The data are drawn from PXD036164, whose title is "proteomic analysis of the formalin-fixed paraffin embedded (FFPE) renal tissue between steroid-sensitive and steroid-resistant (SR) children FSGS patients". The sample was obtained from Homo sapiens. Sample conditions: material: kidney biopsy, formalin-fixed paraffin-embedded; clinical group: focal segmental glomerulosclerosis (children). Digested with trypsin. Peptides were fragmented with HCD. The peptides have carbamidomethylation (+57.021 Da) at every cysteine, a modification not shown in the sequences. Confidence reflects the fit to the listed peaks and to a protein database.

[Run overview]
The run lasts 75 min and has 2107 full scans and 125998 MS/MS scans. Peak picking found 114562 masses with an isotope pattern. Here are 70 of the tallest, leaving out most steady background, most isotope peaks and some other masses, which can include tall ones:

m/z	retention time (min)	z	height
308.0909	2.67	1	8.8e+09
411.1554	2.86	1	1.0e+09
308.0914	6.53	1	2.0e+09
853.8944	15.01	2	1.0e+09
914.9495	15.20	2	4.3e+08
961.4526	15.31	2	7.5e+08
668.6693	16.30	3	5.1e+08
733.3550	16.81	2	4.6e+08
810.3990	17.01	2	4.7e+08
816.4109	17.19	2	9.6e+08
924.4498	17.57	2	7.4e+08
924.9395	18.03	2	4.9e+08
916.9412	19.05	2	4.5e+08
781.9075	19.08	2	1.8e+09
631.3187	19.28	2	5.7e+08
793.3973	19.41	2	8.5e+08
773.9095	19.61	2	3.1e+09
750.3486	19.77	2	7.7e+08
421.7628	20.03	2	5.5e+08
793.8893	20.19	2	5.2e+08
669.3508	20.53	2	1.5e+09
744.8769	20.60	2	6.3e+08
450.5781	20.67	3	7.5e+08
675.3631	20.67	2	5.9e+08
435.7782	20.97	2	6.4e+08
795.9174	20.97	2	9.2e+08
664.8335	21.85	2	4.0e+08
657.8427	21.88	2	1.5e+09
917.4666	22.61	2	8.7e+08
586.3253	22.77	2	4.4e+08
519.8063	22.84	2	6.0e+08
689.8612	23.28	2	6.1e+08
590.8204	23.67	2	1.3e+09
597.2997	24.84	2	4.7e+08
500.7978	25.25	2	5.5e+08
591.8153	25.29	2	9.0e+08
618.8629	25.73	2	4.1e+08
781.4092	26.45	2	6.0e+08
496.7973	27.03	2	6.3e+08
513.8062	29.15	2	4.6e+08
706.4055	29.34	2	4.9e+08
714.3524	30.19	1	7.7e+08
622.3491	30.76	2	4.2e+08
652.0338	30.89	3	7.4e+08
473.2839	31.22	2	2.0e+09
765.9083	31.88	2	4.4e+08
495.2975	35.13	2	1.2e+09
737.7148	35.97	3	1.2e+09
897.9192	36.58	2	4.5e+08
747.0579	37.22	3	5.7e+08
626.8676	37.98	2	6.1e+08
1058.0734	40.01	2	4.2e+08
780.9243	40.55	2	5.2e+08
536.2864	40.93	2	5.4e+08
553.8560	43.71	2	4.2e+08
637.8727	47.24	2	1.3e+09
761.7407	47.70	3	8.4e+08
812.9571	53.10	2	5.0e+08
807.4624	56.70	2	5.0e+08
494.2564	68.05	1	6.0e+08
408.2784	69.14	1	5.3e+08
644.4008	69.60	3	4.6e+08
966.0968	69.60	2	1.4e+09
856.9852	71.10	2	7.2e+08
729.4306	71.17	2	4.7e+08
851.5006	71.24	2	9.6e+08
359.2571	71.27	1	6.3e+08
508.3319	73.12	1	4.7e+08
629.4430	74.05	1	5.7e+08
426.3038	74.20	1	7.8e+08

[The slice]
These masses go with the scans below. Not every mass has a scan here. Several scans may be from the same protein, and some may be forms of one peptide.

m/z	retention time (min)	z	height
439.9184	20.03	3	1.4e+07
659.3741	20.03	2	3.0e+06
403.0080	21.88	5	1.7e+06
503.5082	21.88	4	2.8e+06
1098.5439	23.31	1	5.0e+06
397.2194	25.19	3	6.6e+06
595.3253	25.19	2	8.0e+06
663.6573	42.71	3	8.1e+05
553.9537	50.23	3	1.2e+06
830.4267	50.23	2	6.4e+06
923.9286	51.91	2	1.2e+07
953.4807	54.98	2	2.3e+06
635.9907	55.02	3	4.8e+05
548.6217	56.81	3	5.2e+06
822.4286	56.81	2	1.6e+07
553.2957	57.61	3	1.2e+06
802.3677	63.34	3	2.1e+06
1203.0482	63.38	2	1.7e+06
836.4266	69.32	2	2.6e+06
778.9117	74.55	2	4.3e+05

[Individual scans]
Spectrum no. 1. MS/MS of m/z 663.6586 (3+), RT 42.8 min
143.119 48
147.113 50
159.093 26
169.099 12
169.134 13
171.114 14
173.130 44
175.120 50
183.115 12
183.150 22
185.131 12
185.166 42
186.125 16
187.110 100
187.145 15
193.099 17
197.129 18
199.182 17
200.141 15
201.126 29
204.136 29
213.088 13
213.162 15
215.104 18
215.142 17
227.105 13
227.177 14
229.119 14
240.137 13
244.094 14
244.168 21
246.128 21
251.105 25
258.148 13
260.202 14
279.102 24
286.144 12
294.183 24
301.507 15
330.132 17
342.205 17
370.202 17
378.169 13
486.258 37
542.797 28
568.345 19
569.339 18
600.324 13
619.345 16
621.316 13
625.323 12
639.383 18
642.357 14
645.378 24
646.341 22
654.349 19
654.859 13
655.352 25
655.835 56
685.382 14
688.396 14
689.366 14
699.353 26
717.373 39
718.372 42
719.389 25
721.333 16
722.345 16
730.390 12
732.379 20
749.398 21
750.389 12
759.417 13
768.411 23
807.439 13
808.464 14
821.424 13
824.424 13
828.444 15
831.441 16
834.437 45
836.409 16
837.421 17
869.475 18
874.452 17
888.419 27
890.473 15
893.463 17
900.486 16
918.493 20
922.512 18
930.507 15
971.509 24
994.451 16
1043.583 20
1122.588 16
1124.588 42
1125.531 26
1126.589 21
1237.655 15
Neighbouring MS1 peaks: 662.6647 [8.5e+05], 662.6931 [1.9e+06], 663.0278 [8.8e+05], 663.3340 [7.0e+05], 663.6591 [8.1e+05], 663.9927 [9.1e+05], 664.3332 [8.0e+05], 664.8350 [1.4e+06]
Interpretation: DVDYVCISDNYWLGK(+14.02)K [55%]; else DVDYVCISDNYWLGKK(+14.02) [5%]
Positional isomers that this scan does not fully resolve.
From: Cytosolic non-specific dipeptidase (CNDP2, Q96KP4), if the peptide is right
Labelled peaks for the first candidate: 147.113 = y1 +K, 808.464 = y6, 922.512 = y7 +N, 1124.588 = y9 +SD, 1237.655 = y10 +I, 619.345 = y10^2+, 699.353 = y11^2+ +C, 215.104 = b2 +DV, 330.132 = b3 +D, 821.424 = y13-18^2+, 187.110 = a2, 159.093 = imm(W)

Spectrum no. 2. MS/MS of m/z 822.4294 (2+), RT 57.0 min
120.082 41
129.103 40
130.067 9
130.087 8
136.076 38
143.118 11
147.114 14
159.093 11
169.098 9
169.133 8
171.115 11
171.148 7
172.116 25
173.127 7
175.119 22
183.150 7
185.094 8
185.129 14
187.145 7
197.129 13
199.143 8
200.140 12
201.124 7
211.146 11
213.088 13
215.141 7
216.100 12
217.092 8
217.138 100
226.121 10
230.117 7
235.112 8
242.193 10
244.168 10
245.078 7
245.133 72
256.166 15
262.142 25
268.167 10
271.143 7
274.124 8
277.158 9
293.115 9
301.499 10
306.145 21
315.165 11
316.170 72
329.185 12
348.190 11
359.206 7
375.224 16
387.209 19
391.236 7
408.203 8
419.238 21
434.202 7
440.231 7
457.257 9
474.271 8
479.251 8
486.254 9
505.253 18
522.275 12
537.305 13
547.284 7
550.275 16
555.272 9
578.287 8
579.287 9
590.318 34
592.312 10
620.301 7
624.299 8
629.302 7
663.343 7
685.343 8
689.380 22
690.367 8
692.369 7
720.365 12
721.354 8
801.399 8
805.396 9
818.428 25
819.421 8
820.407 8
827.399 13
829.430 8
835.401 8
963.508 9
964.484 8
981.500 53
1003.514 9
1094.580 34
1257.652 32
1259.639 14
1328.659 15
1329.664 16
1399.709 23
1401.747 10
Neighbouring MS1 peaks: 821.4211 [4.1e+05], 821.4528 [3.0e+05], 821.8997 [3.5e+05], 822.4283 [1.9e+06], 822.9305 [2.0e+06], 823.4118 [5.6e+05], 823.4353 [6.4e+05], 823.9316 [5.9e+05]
Interpretation: MLAAYLYEVSQLKD [99%]
From: Cytosolic non-specific dipeptidase (CNDP2, Q96KP4)
Labelled peaks: 262.142 = y2 +KD, 375.224 = y3 +L, 590.318 = y5 +SQ, 689.380 = y6 +V, 818.428 = y7 +E, 981.500 = y8 +Y, 1094.580 = y9 +L, 1257.652 = y10 +Y, 1328.659 = y11 +A, 1399.709 = y12 +A, 245.133 = b2 +ML, 316.170 = b3 +A, 387.209 = b4 +A, 550.275 = b5 +Y, 663.343 = b6 +L, 486.254 = y4-17, 801.399 = y7-17, 217.138 = a2, 522.275 = a5, 185.129 = int LA, 216.100 = int SQ, 256.166 = int LAA, 293.115 = int YE, 306.145 = int AAY, 315.165 = int VSQ, 329.185 = int SQL, 348.190 = int AYL, 136.076 = imm(Y), 1329.664 = y11 M+1

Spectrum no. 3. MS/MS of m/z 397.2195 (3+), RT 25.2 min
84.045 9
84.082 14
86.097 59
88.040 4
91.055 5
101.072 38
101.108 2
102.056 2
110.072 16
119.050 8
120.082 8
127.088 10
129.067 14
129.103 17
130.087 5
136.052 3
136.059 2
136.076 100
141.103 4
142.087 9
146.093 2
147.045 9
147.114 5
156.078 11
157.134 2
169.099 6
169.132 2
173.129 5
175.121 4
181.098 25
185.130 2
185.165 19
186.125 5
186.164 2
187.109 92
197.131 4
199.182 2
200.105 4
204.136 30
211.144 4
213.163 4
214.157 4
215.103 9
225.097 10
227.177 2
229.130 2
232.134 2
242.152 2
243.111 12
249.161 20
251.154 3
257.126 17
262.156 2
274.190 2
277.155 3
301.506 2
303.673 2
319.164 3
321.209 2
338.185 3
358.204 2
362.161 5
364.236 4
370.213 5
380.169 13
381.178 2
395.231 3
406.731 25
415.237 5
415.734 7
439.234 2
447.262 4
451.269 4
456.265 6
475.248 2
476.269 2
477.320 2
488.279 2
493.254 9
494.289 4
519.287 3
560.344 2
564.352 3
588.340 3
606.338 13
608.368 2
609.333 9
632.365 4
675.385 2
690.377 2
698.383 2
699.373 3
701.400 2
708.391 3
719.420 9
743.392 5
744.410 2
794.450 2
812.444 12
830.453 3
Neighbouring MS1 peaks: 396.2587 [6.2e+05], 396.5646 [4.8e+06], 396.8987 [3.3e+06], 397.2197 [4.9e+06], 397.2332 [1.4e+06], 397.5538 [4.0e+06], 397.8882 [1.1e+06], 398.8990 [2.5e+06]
Interpretation: DVGAQILLHSH [99%]
From: Cytosolic non-specific dipeptidase (CNDP2, Q96KP4)
Labelled peaks: 156.078 = y1 +H, 243.111 = y2 +S, 380.169 = y3 +H, 493.254 = y4 +L, 606.338 = y5 +L, 303.673 = y5^2+, 719.420 = y6 +I, 488.279 = y9^2+ +GAQ, 215.103 = b2 +DV, 225.097 = y2-18, 362.161 = y3-18, 475.248 = y4-18, 830.453 = y7-17, 415.237 = y7-18^2+, 415.734 = y7-17^2+, 88.040 = a1, 187.109 = a2, 257.126 = int GAQ, 338.185 = int LHS, 364.236 = int LLH, 451.269 = int LLHS, 477.320 = int ILLH, 84.045 = imm(Q-17), 86.097 = imm(L/I), 101.072 = imm(Q), 110.072 = imm(H)

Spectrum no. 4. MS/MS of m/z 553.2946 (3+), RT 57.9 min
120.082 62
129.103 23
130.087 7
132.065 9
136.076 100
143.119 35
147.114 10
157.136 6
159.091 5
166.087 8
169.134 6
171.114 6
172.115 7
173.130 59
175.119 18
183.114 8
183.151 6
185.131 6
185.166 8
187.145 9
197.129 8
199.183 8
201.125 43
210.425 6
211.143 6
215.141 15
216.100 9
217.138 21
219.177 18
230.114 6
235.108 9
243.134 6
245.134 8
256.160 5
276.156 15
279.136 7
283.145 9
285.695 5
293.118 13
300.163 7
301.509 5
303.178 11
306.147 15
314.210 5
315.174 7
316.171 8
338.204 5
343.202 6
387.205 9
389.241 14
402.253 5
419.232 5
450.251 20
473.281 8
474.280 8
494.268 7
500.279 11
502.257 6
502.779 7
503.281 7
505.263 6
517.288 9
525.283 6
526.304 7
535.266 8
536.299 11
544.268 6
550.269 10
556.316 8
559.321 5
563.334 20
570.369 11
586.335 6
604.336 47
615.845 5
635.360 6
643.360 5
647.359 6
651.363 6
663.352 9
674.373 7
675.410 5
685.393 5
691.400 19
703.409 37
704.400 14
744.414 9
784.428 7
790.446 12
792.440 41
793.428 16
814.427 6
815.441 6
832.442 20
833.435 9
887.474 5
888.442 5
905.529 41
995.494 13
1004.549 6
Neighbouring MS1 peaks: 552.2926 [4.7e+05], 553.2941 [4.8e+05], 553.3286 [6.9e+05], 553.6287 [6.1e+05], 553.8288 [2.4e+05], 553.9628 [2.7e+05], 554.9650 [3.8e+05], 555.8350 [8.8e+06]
Compared with scan 2, the neutral mass is about 14.02 Da heavier. Shared peaks include scan 2's b2, b3, b4, b5 and b6. Shifted by that mass: scan 2's y2 to 276.156, y3 to 389.241, y5 to 604.336, y6 to 703.409, y7 to 832.442.
Interpretation: MLAAYLYEVSQLK(+14.02)D [70%]; else MLAAYLYEVSQLKD(+14.02) [20%]
Positional isomers that this scan does not fully resolve.
From: Cytosolic non-specific dipeptidase (CNDP2, Q96KP4)
Labelled peaks for the first candidate: 276.156 = y2 +K(+14.02)D, 389.241 = y3 +L, 517.288 = y4 +Q, 604.336 = y5 +S, 703.409 = y6 +V, 832.442 = y7 +E, 995.494 = y8 +Y, 245.134 = b2 +ML, 316.171 = b3 +A, 387.205 = b4 +A, 550.269 = b5 +Y, 663.352 = b6 +L, 500.279 = y4-17, 685.393 = y6-18, 343.202 = y6-18^2+, 814.427 = y7-18, 217.138 = a2, 635.360 = a6, 306.147 = int AAY, 419.232 = int LAAY, 505.263 = int LYEV, 136.076 = imm(Y)

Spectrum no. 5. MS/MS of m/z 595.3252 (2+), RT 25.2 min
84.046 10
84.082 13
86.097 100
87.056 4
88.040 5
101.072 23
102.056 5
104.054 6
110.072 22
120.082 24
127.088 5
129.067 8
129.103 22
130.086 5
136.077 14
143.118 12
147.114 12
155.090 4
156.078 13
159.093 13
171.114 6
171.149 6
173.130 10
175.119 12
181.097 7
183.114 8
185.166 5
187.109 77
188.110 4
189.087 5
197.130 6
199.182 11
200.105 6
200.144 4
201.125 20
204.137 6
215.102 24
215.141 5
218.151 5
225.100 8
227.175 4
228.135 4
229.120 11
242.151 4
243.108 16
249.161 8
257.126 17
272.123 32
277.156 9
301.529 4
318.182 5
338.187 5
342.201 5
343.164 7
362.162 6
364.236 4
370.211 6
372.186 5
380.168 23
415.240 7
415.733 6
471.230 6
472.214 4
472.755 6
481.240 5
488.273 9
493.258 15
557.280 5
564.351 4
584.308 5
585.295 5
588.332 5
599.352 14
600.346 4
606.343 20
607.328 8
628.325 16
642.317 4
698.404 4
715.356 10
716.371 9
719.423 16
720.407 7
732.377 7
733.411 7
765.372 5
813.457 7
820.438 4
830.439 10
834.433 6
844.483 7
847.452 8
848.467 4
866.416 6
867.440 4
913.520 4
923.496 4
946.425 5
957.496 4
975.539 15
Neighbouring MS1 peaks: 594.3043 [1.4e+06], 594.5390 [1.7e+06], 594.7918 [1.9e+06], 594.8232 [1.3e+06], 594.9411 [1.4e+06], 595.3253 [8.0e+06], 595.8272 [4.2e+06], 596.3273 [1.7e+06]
The same neutral mass as scan 3, at another charge and at about the same time. Shared peaks include scan 3's b2, y1, y2, y3, y4, y5, y6 and y9^2+.
Interpretation: DVGAQILLHSH [99%]
From: Cytosolic non-specific dipeptidase (CNDP2, Q96KP4)
Labelled peaks: 156.078 = y1 +H, 243.108 = y2 +S, 380.168 = y3 +H, 493.258 = y4 +L, 606.343 = y5 +L, 719.423 = y6 +I, 975.539 = y9 +GAQ, 488.273 = y9^2+, 215.102 = b2 +DV, 272.123 = b3 +G, 343.164 = b4 +A, 584.308 = b6 +QI, 225.100 = y2-18, 362.162 = y3-18, 588.332 = y5-18, 830.439 = y7-17, 415.240 = y7-18^2+, 415.733 = y7-17^2+, 88.040 = a1, 187.109 = a2, 129.067 = int GA, 199.182 = int IL-28, 200.105 = int AQ, 227.175 = int IL, 228.135 = int VGA, 242.151 = int QI, 257.126 = int GAQ, 364.236 = int LLH, 370.211 = int GAQI, 84.046 = imm(Q-17), 86.097 = imm(L/I), 101.072 = imm(Q), 110.072 = imm(H), 188.110 = a2 M+1

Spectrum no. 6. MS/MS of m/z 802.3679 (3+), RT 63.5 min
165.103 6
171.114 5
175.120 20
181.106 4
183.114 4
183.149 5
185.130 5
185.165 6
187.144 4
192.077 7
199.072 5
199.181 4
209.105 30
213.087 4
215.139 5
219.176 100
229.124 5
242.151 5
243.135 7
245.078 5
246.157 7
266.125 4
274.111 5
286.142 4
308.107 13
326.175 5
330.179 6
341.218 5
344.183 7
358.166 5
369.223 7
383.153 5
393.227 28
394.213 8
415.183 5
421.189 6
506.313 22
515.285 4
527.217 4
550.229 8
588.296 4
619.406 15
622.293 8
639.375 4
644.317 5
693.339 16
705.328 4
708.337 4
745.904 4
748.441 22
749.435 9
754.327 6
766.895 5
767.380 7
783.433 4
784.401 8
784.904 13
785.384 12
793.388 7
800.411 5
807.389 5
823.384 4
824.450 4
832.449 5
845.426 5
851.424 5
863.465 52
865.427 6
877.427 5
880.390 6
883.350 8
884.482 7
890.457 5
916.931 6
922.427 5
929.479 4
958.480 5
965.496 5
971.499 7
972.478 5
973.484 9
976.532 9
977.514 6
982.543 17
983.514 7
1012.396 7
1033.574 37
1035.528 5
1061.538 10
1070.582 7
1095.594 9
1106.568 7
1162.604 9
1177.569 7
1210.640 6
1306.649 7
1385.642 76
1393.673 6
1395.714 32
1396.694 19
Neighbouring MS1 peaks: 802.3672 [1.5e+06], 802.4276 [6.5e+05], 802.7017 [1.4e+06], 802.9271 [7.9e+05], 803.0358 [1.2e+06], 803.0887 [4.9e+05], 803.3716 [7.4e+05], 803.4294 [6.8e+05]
Interpretation: FCLEGM(+15.99)EESGSEGLDELIFAR [99%]
From: Cytosolic non-specific dipeptidase (CNDP2, Q96KP4)
Labelled peaks: 175.120 = y1 +R, 246.157 = y2 +A, 393.227 = y3 +F, 506.313 = y4 +I, 748.441 = y6 +EL, 863.465 = y7 +D, 976.532 = y8 +L, 1033.574 = y9 +G, 1162.604 = y10 +E, 1306.649 = y12 +GS, 1393.673 = y13 +S, 308.107 = b2 +FC, 421.189 = b3 +L, 550.229 = b4 +E, 286.142 = int GLD, 415.183 = int EGLD

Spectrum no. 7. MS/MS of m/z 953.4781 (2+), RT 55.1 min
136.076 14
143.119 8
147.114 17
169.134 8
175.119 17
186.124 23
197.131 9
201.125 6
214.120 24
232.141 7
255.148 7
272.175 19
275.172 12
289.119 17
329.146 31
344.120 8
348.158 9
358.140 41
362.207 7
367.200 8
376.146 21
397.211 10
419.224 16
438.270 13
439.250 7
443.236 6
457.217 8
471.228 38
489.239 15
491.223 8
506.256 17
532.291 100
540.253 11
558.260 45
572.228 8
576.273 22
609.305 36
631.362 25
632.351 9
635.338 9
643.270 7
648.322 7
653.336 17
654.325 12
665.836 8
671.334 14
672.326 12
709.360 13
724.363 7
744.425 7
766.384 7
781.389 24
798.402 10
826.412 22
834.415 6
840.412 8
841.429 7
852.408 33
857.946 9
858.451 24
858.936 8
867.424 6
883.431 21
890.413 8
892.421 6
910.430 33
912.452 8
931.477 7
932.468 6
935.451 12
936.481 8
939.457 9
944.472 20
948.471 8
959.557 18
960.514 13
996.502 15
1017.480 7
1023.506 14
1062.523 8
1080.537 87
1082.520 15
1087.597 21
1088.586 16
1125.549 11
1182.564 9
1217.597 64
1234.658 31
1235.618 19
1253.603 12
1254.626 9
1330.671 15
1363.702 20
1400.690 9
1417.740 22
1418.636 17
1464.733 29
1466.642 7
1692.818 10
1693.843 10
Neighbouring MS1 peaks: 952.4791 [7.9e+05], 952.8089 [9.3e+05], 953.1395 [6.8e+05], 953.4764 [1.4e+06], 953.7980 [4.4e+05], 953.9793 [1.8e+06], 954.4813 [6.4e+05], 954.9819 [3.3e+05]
Interpretation: (+27.99)-YPSLSLHGIEGAFSGSGAK [90%]
From: Cytosolic non-specific dipeptidase (CNDP2, Q96KP4)
Labelled peaks: 147.114 = y1 +K, 275.172 = y3 +GA, 362.207 = y4 +S, 419.224 = y5 +G, 506.256 = y6 +S, 653.336 = y7 +F, 724.363 = y8 +A, 781.389 = y9 +G, 910.430 = y10 +E, 1023.506 = y11 +I, 1080.537 = y12 +G, 1217.597 = y13 +H, 609.305 = y13^2+, 1330.671 = y14 +L, 665.836 = y14^2+, 709.360 = y15^2+ +S, 857.946 = y18^2+ +PSL, 289.119 = b2 +(+27.99)-YP, 376.146 = b3 +S, 489.239 = b4 +L, 576.273 = b5 +S, 826.412 = b7 +LH, 883.431 = b8 +G, 996.502 = b9 +I, 1125.549 = b10 +E, 1182.564 = b11 +G, 1253.603 = b12 +A, 1400.690 = b13 +F, 201.125 = y2-17, 892.421 = y10-18, 1062.523 = y12-18, 358.140 = b3-18, 471.228 = b4-18, 558.260 = b5-18, 671.334 = b6-18, 1235.618 = b12-18, 348.158 = a3, 944.472 = precursor-18^2+, 136.076 = imm(Y)

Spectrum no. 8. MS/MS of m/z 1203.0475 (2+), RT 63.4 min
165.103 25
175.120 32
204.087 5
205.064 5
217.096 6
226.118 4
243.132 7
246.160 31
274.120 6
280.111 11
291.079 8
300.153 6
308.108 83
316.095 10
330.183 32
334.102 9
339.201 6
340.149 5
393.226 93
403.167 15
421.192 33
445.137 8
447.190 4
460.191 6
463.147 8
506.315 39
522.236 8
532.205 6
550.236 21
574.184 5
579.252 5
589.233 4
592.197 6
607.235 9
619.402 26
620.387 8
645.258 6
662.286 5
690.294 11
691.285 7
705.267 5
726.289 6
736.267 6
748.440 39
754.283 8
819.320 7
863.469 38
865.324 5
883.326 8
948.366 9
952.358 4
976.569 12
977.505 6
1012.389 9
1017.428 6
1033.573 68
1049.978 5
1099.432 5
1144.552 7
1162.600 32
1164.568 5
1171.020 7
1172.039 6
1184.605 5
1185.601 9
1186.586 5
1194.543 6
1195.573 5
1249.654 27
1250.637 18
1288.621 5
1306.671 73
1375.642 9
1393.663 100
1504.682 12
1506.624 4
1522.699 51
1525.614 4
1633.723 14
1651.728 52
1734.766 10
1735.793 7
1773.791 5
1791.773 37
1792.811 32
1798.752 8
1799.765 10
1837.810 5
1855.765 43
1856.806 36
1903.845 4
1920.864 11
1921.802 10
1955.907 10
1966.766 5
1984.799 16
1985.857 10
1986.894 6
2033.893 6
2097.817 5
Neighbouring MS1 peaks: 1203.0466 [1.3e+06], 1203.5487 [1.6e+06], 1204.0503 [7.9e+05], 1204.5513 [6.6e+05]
Same neutral mass as scan 6, at another charge and at about the same time. Recurring here: that scan's y1, y2, y3, y4, y6, y7, y9 and y12.
Interpretation: FCLEGM(+15.99)EESGSEGLDELIFAR [99%]
From: Cytosolic non-specific dipeptidase (CNDP2, Q96KP4)
Labelled peaks: 175.120 = y1 +R, 246.160 = y2 +A, 393.226 = y3 +F, 506.315 = y4 +I, 619.402 = y5 +L, 748.440 = y6 +E, 863.469 = y7 +D, 1033.573 = y9 +GL, 1249.654 = y11 +SE, 1306.671 = y12 +G, 308.108 = b2 +FC, 421.192 = b3 +L, 550.236 = b4 +E, 883.326 = b7 +GM(+15.99)E, 1012.389 = b8 +E, 690.294 = b6-64, 865.324 = b7-18, 280.111 = a2, 1194.543 = precursor-17^2+, 205.064 = int GM(+15.99), 403.167 = int CLE, 447.190 = int LEGM(+15.99), 460.191 = int CLEG

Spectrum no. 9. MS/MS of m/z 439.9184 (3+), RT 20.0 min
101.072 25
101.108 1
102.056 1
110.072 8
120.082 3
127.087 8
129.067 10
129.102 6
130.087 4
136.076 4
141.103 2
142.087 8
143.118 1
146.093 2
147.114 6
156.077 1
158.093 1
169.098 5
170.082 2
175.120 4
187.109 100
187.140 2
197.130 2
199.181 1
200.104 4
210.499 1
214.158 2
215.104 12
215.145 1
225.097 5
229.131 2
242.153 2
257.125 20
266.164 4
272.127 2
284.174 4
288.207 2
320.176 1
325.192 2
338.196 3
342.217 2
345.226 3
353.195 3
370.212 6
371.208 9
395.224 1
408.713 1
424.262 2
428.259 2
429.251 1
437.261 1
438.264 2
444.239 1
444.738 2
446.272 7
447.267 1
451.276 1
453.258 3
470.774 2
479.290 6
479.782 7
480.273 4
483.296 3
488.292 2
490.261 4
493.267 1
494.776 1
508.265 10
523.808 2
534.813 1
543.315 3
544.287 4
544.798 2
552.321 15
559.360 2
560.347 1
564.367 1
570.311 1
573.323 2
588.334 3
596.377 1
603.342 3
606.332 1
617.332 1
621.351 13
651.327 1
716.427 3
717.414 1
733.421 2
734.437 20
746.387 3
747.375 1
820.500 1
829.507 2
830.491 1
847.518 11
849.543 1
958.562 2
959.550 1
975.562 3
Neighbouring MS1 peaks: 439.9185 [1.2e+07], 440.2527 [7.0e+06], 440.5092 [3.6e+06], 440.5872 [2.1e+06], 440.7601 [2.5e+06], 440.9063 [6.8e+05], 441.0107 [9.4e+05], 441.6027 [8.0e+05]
Against scan 3, the neutral mass is about 128.10 Da heavier. The peaks in common include that scan's b2. Shifted by that mass: that scan's y1 to 284.174 (y2 here), y2 to 371.208 (y3 here), y3 to 508.265 (y4 here), y4 to 621.351 (y5 here), y5 to 734.437 (y6 here).
Interpretation: DVGAQILLHSHK [99%]
From: Cytosolic non-specific dipeptidase (CNDP2, Q96KP4)
Labelled peaks: 147.114 = y1 +K, 284.174 = y2 +H, 371.208 = y3 +S, 508.265 = y4 +H, 621.351 = y5 +L, 734.437 = y6 +L, 847.518 = y7 +I, 424.262 = y7^2+, 488.292 = y8^2+ +Q, 523.808 = y9^2+ +A, 552.321 = y10^2+ +G, 215.104 = b2 +DV, 272.127 = b3 +G, 129.102 = y1-18, 130.087 = y1-17, 266.164 = y2-18, 353.195 = y3-18, 490.261 = y4-18, 603.342 = y5-18, 716.427 = y6-18, 717.414 = y6-17, 829.507 = y7-18, 830.491 = y7-17, 958.562 = y8-17, 479.290 = y8-18^2+, 479.782 = y8-17^2+, 543.315 = y10-18^2+, 187.109 = a2, 129.067 = int GA, 200.104 = int AQ, 214.158 = int QI-28, 225.097 = int HS, 242.153 = int QI, 257.125 = int GAQ, 370.212 = int GAQI, 101.072 = imm(Q), 101.108 = imm(K), 110.072 = imm(H)

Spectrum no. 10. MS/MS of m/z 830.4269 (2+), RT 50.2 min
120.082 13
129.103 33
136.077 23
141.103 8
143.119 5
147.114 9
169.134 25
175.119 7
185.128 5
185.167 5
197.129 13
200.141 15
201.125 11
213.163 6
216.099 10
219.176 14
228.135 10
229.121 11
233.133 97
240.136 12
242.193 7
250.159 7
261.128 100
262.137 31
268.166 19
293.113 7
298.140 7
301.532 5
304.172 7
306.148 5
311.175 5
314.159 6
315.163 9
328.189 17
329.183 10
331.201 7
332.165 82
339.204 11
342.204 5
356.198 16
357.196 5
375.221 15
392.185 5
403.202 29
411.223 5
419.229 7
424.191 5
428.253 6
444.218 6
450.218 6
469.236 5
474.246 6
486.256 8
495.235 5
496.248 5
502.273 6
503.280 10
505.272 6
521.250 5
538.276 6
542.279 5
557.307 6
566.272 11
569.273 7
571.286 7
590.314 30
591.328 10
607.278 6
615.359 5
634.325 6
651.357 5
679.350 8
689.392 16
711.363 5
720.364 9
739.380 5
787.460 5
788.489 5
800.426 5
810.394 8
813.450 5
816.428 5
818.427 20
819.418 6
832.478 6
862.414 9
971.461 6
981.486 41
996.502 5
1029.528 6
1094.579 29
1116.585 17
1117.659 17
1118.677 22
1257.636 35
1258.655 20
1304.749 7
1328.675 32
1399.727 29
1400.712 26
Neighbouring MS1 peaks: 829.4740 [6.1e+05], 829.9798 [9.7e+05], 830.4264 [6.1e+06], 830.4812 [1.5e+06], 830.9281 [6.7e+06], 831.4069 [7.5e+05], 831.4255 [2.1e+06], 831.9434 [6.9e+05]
Relative to scan 2, the neutral mass is about 16.00 Da heavier. Recurring here: scan 2's y5, y6, y7, y8, y9, y10, y11 and y12. Shifted by that mass: that scan's b2 to 261.128, b3 to 332.165, b4 to 403.202, b5 to 566.272, b6 to 679.350.
Interpretation: M(+15.99)LAAYLYEVSQLKD [99%]
From: Cytosolic non-specific dipeptidase (CNDP2, Q96KP4)
Labelled peaks: 262.137 = y2 +KD, 375.221 = y3 +L, 503.280 = y4 +Q, 590.314 = y5 +S, 689.392 = y6 +V, 818.427 = y7 +E, 981.486 = y8 +Y, 1094.579 = y9 +L, 1257.636 = y10 +Y, 1328.675 = y11 +A, 1399.727 = y12 +A, 261.128 = b2 +M(+15.99)L, 332.165 = b3 +A, 403.202 = b4 +A, 566.272 = b5 +Y, 679.350 = b6 +L, 971.461 = b8 +YE, 486.256 = y4-17, 800.426 = y7-18, 197.129 = b2-64, 268.166 = b3-64, 314.159 = b3-18, 339.204 = b4-64, 233.133 = a2, 304.172 = a3, 651.357 = a6, 185.128 = int LA, 201.125 = int EV-28, 216.099 = int SQ, 229.121 = int EV, 293.113 = int YE, 306.148 = int AAY, 329.183 = int SQL, 392.185 = int YEV, 419.229 = int LAAY, 428.253 = int VSQL, 136.077 = imm(Y)

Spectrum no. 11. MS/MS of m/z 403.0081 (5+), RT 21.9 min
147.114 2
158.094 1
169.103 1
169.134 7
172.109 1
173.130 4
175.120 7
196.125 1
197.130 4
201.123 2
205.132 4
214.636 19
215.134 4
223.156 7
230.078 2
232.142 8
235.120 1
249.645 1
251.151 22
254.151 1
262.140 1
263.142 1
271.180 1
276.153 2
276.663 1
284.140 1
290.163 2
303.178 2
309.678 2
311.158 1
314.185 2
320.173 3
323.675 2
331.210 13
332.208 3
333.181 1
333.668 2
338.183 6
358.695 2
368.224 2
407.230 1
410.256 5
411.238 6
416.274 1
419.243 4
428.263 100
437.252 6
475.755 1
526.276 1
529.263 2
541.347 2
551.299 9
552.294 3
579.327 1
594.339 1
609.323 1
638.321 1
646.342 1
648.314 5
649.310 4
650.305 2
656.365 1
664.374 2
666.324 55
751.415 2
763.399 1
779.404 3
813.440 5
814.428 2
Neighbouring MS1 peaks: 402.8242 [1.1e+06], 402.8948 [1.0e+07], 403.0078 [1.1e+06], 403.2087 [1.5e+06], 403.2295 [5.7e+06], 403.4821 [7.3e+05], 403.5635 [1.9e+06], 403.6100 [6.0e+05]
Interpretation: GGKPWVSDFSHPHYLAGR [90%]
From: Cytosolic non-specific dipeptidase (CNDP2, Q96KP4)
Labelled peaks: 175.120 = y1 +R, 232.142 = y2 +G, 303.178 = y3 +A, 579.327 = y5 +YL, 290.163 = y5^2+, 358.695 = y6^2+ +H, 813.440 = y7 +P, 475.755 = y8^2+ +H, 650.305 = y11^2+ +DFS, 526.276 = b5, 648.314 = b12^2+, 158.094 = y1-17

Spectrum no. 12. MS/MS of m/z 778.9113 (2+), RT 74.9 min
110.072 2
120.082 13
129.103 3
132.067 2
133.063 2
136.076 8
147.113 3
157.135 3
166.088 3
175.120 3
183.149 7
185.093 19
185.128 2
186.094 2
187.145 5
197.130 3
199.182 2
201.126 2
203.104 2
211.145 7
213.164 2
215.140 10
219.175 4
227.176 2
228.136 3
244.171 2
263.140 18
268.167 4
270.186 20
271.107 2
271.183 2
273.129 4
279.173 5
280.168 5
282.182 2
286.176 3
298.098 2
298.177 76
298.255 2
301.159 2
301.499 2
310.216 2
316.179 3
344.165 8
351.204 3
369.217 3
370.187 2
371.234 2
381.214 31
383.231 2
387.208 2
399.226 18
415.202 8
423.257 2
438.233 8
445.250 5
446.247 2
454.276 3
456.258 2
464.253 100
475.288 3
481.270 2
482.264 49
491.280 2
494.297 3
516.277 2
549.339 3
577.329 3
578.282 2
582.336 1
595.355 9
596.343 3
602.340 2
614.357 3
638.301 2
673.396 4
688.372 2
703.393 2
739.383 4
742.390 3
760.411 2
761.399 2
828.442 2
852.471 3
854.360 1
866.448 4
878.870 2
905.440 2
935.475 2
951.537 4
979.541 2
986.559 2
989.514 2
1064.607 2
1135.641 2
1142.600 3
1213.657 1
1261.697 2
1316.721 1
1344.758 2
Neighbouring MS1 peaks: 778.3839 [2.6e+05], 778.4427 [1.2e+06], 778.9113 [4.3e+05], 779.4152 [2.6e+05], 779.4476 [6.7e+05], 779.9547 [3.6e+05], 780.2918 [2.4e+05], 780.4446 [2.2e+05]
Interpretation: (+27.99)-MLAAYLYEVSQLK [40%]
From: Cytosolic non-specific dipeptidase (CNDP2, Q96KP4), if the peptide is right
Labelled peaks: 147.113 = y1 +K, 475.288 = y4 +SQL, 703.393 = y6 +EV, 866.448 = y7 +Y, 979.541 = y8 +L, 1142.600 = y9 +Y, 1213.657 = y10 +A, 273.129 = b2 +(+27.99)-ML, 344.165 = b3 +A, 415.202 = b4 +A, 129.103 = y1-18, 371.234 = y3-17, 481.270 = y8-18^2+, 387.208 = a4, 136.076 = imm(Y)

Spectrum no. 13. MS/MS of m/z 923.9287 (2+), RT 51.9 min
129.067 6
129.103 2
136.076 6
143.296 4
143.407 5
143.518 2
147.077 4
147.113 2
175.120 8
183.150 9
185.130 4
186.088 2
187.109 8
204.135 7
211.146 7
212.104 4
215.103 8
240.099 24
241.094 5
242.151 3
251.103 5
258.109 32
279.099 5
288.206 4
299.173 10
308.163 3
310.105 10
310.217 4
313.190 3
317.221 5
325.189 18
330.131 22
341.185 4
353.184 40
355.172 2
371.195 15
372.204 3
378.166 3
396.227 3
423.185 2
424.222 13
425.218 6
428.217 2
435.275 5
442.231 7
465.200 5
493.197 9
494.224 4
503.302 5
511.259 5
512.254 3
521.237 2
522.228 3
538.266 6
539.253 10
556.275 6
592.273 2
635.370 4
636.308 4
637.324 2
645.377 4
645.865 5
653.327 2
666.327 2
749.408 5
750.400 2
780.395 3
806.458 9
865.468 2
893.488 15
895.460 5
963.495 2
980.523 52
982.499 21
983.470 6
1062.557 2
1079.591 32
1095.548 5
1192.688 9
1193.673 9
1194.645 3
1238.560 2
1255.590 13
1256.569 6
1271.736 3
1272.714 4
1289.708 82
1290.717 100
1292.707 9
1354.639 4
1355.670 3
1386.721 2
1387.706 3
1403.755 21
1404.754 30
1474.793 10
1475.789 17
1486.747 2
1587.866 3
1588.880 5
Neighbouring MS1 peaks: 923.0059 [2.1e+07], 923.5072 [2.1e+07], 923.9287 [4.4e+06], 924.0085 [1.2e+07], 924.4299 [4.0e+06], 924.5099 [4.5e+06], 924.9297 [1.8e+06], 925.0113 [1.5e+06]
Interpretation: DVDYVCISDNYWLGK [90%]
From: Cytosolic non-specific dipeptidase (CNDP2, Q96KP4)
Labelled peaks: 147.113 = y1 +K, 204.135 = y2 +G, 317.221 = y3 +L, 503.302 = y4 +W, 780.395 = y6 +NY, 1095.548 = y9 +ISD, 1255.590 = y10 +C, 1354.639 = y11 +V, 215.103 = b2 +DV, 330.131 = b3 +D, 493.197 = b4 +Y, 592.273 = b5 +V, 129.103 = y1-18, 1238.560 = y10-17, 187.109 = a2, 465.200 = a4, 136.076 = imm(Y)
Likely co-fragmented peptide: EQLANPIVSSGNSLFLR (2+, m/z 923.01): 175.120 = y1, 258.109 = b2, 288.206 = y2, 371.195 = b3, 435.275 = y3, 442.231 = b4, 556.275 = b5, 653.327 = b6, 806.458 = y7, 893.488 = y8, 980.523 = y9, 1079.591 = y10

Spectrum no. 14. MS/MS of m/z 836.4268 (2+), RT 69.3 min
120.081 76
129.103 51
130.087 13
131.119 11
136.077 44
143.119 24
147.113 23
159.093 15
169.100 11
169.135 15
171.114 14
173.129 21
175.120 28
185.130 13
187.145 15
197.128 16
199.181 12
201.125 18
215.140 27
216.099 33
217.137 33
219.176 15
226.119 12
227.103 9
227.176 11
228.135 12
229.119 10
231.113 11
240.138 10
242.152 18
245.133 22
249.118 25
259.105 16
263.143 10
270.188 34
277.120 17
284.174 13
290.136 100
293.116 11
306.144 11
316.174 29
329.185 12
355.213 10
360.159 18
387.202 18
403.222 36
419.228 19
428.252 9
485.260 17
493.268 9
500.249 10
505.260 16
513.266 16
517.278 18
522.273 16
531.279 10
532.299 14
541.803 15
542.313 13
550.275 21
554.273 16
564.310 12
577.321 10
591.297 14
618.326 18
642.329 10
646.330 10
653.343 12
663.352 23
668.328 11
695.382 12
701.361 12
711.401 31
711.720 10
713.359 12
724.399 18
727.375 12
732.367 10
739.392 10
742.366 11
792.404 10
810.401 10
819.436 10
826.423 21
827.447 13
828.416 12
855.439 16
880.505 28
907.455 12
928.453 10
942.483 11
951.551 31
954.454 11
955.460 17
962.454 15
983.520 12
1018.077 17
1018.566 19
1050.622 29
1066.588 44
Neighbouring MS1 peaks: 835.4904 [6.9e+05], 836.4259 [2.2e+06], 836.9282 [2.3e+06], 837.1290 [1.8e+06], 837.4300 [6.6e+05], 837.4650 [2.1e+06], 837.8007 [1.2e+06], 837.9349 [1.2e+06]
Relative to scan 2, the neutral mass is about 27.99 Da heavier. The peaks in common include scan 2's b2, b3, b4, b5 and b6. Moved by the same mass: that scan's y2 to 290.136, y3 to 403.222.
Interpretation: MLAAYLYEVSQLK(+27.99)D [90%]
From: Cytosolic non-specific dipeptidase (CNDP2, Q96KP4)
Labelled peaks: 290.136 = y2 +K(+27.99)D, 403.222 = y3 +L, 531.279 = y4 +Q, 245.133 = b2 +ML, 316.174 = b3 +A, 387.202 = b4 +A, 550.275 = b5 +Y, 663.352 = b6 +L, 826.423 = b7 +Y, 955.460 = b8 +E, 513.266 = y4-18, 828.416 = y7-18, 217.137 = a2, 306.144 = int AAY, 329.185 = int SQL, 419.228 = int LAAY, 428.252 = int VSQL, 136.077 = imm(Y)

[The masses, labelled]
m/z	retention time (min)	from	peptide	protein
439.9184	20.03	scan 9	DVGAQILLHSHK	CNDP2
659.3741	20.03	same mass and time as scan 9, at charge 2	DVGAQILLHSHK	CNDP2
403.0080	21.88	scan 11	GGKPWVSDFSHPHYLAGR	CNDP2
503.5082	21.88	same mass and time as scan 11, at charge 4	GGKPWVSDFSHPHYLAGR	CNDP2
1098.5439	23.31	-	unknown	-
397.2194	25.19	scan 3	DVGAQILLHSH	CNDP2
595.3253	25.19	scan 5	DVGAQILLHSH	CNDP2
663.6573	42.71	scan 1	DVDYVCISDNYWLGK(+14.02)K (uncertain)	CNDP2, if the peptide is right
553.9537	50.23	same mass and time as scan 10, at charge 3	M(+15.99)LAAYLYEVSQLKD	CNDP2
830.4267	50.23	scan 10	M(+15.99)LAAYLYEVSQLKD	CNDP2
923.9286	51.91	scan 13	DVDYVCISDNYWLGK	CNDP2
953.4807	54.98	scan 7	(+27.99)-YPSLSLHGIEGAFSGSGAK	CNDP2
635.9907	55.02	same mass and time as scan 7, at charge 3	(+27.99)-YPSLSLHGIEGAFSGSGAK	CNDP2
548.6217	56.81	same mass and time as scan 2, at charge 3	MLAAYLYEVSQLKD	CNDP2
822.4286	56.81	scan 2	MLAAYLYEVSQLKD	CNDP2
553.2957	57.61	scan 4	MLAAYLYEVSQLK(+14.02)D (site uncertain)	CNDP2
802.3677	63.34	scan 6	FCLEGM(+15.99)EESGSEGLDELIFAR	CNDP2
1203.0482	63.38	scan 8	FCLEGM(+15.99)EESGSEGLDELIFAR	CNDP2
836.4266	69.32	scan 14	MLAAYLYEVSQLK(+27.99)D	CNDP2
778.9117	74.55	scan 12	(+27.99)-MLAAYLYEVSQLK (only a guess)	CNDP2, if the peptide is right

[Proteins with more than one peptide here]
- Scans 2, 3, 4, 5, 6, 7, 8, 9, 10, 11, 13 and 14: 7 peptides of Cytosolic non-specific dipeptidase (CNDP2, Q96KP4). These scans cover residues 160-180, 187-201, 290-301, 311-329, 381-398 and 462-475 of its 475 residues. Scans 1 and 12 may belong here too.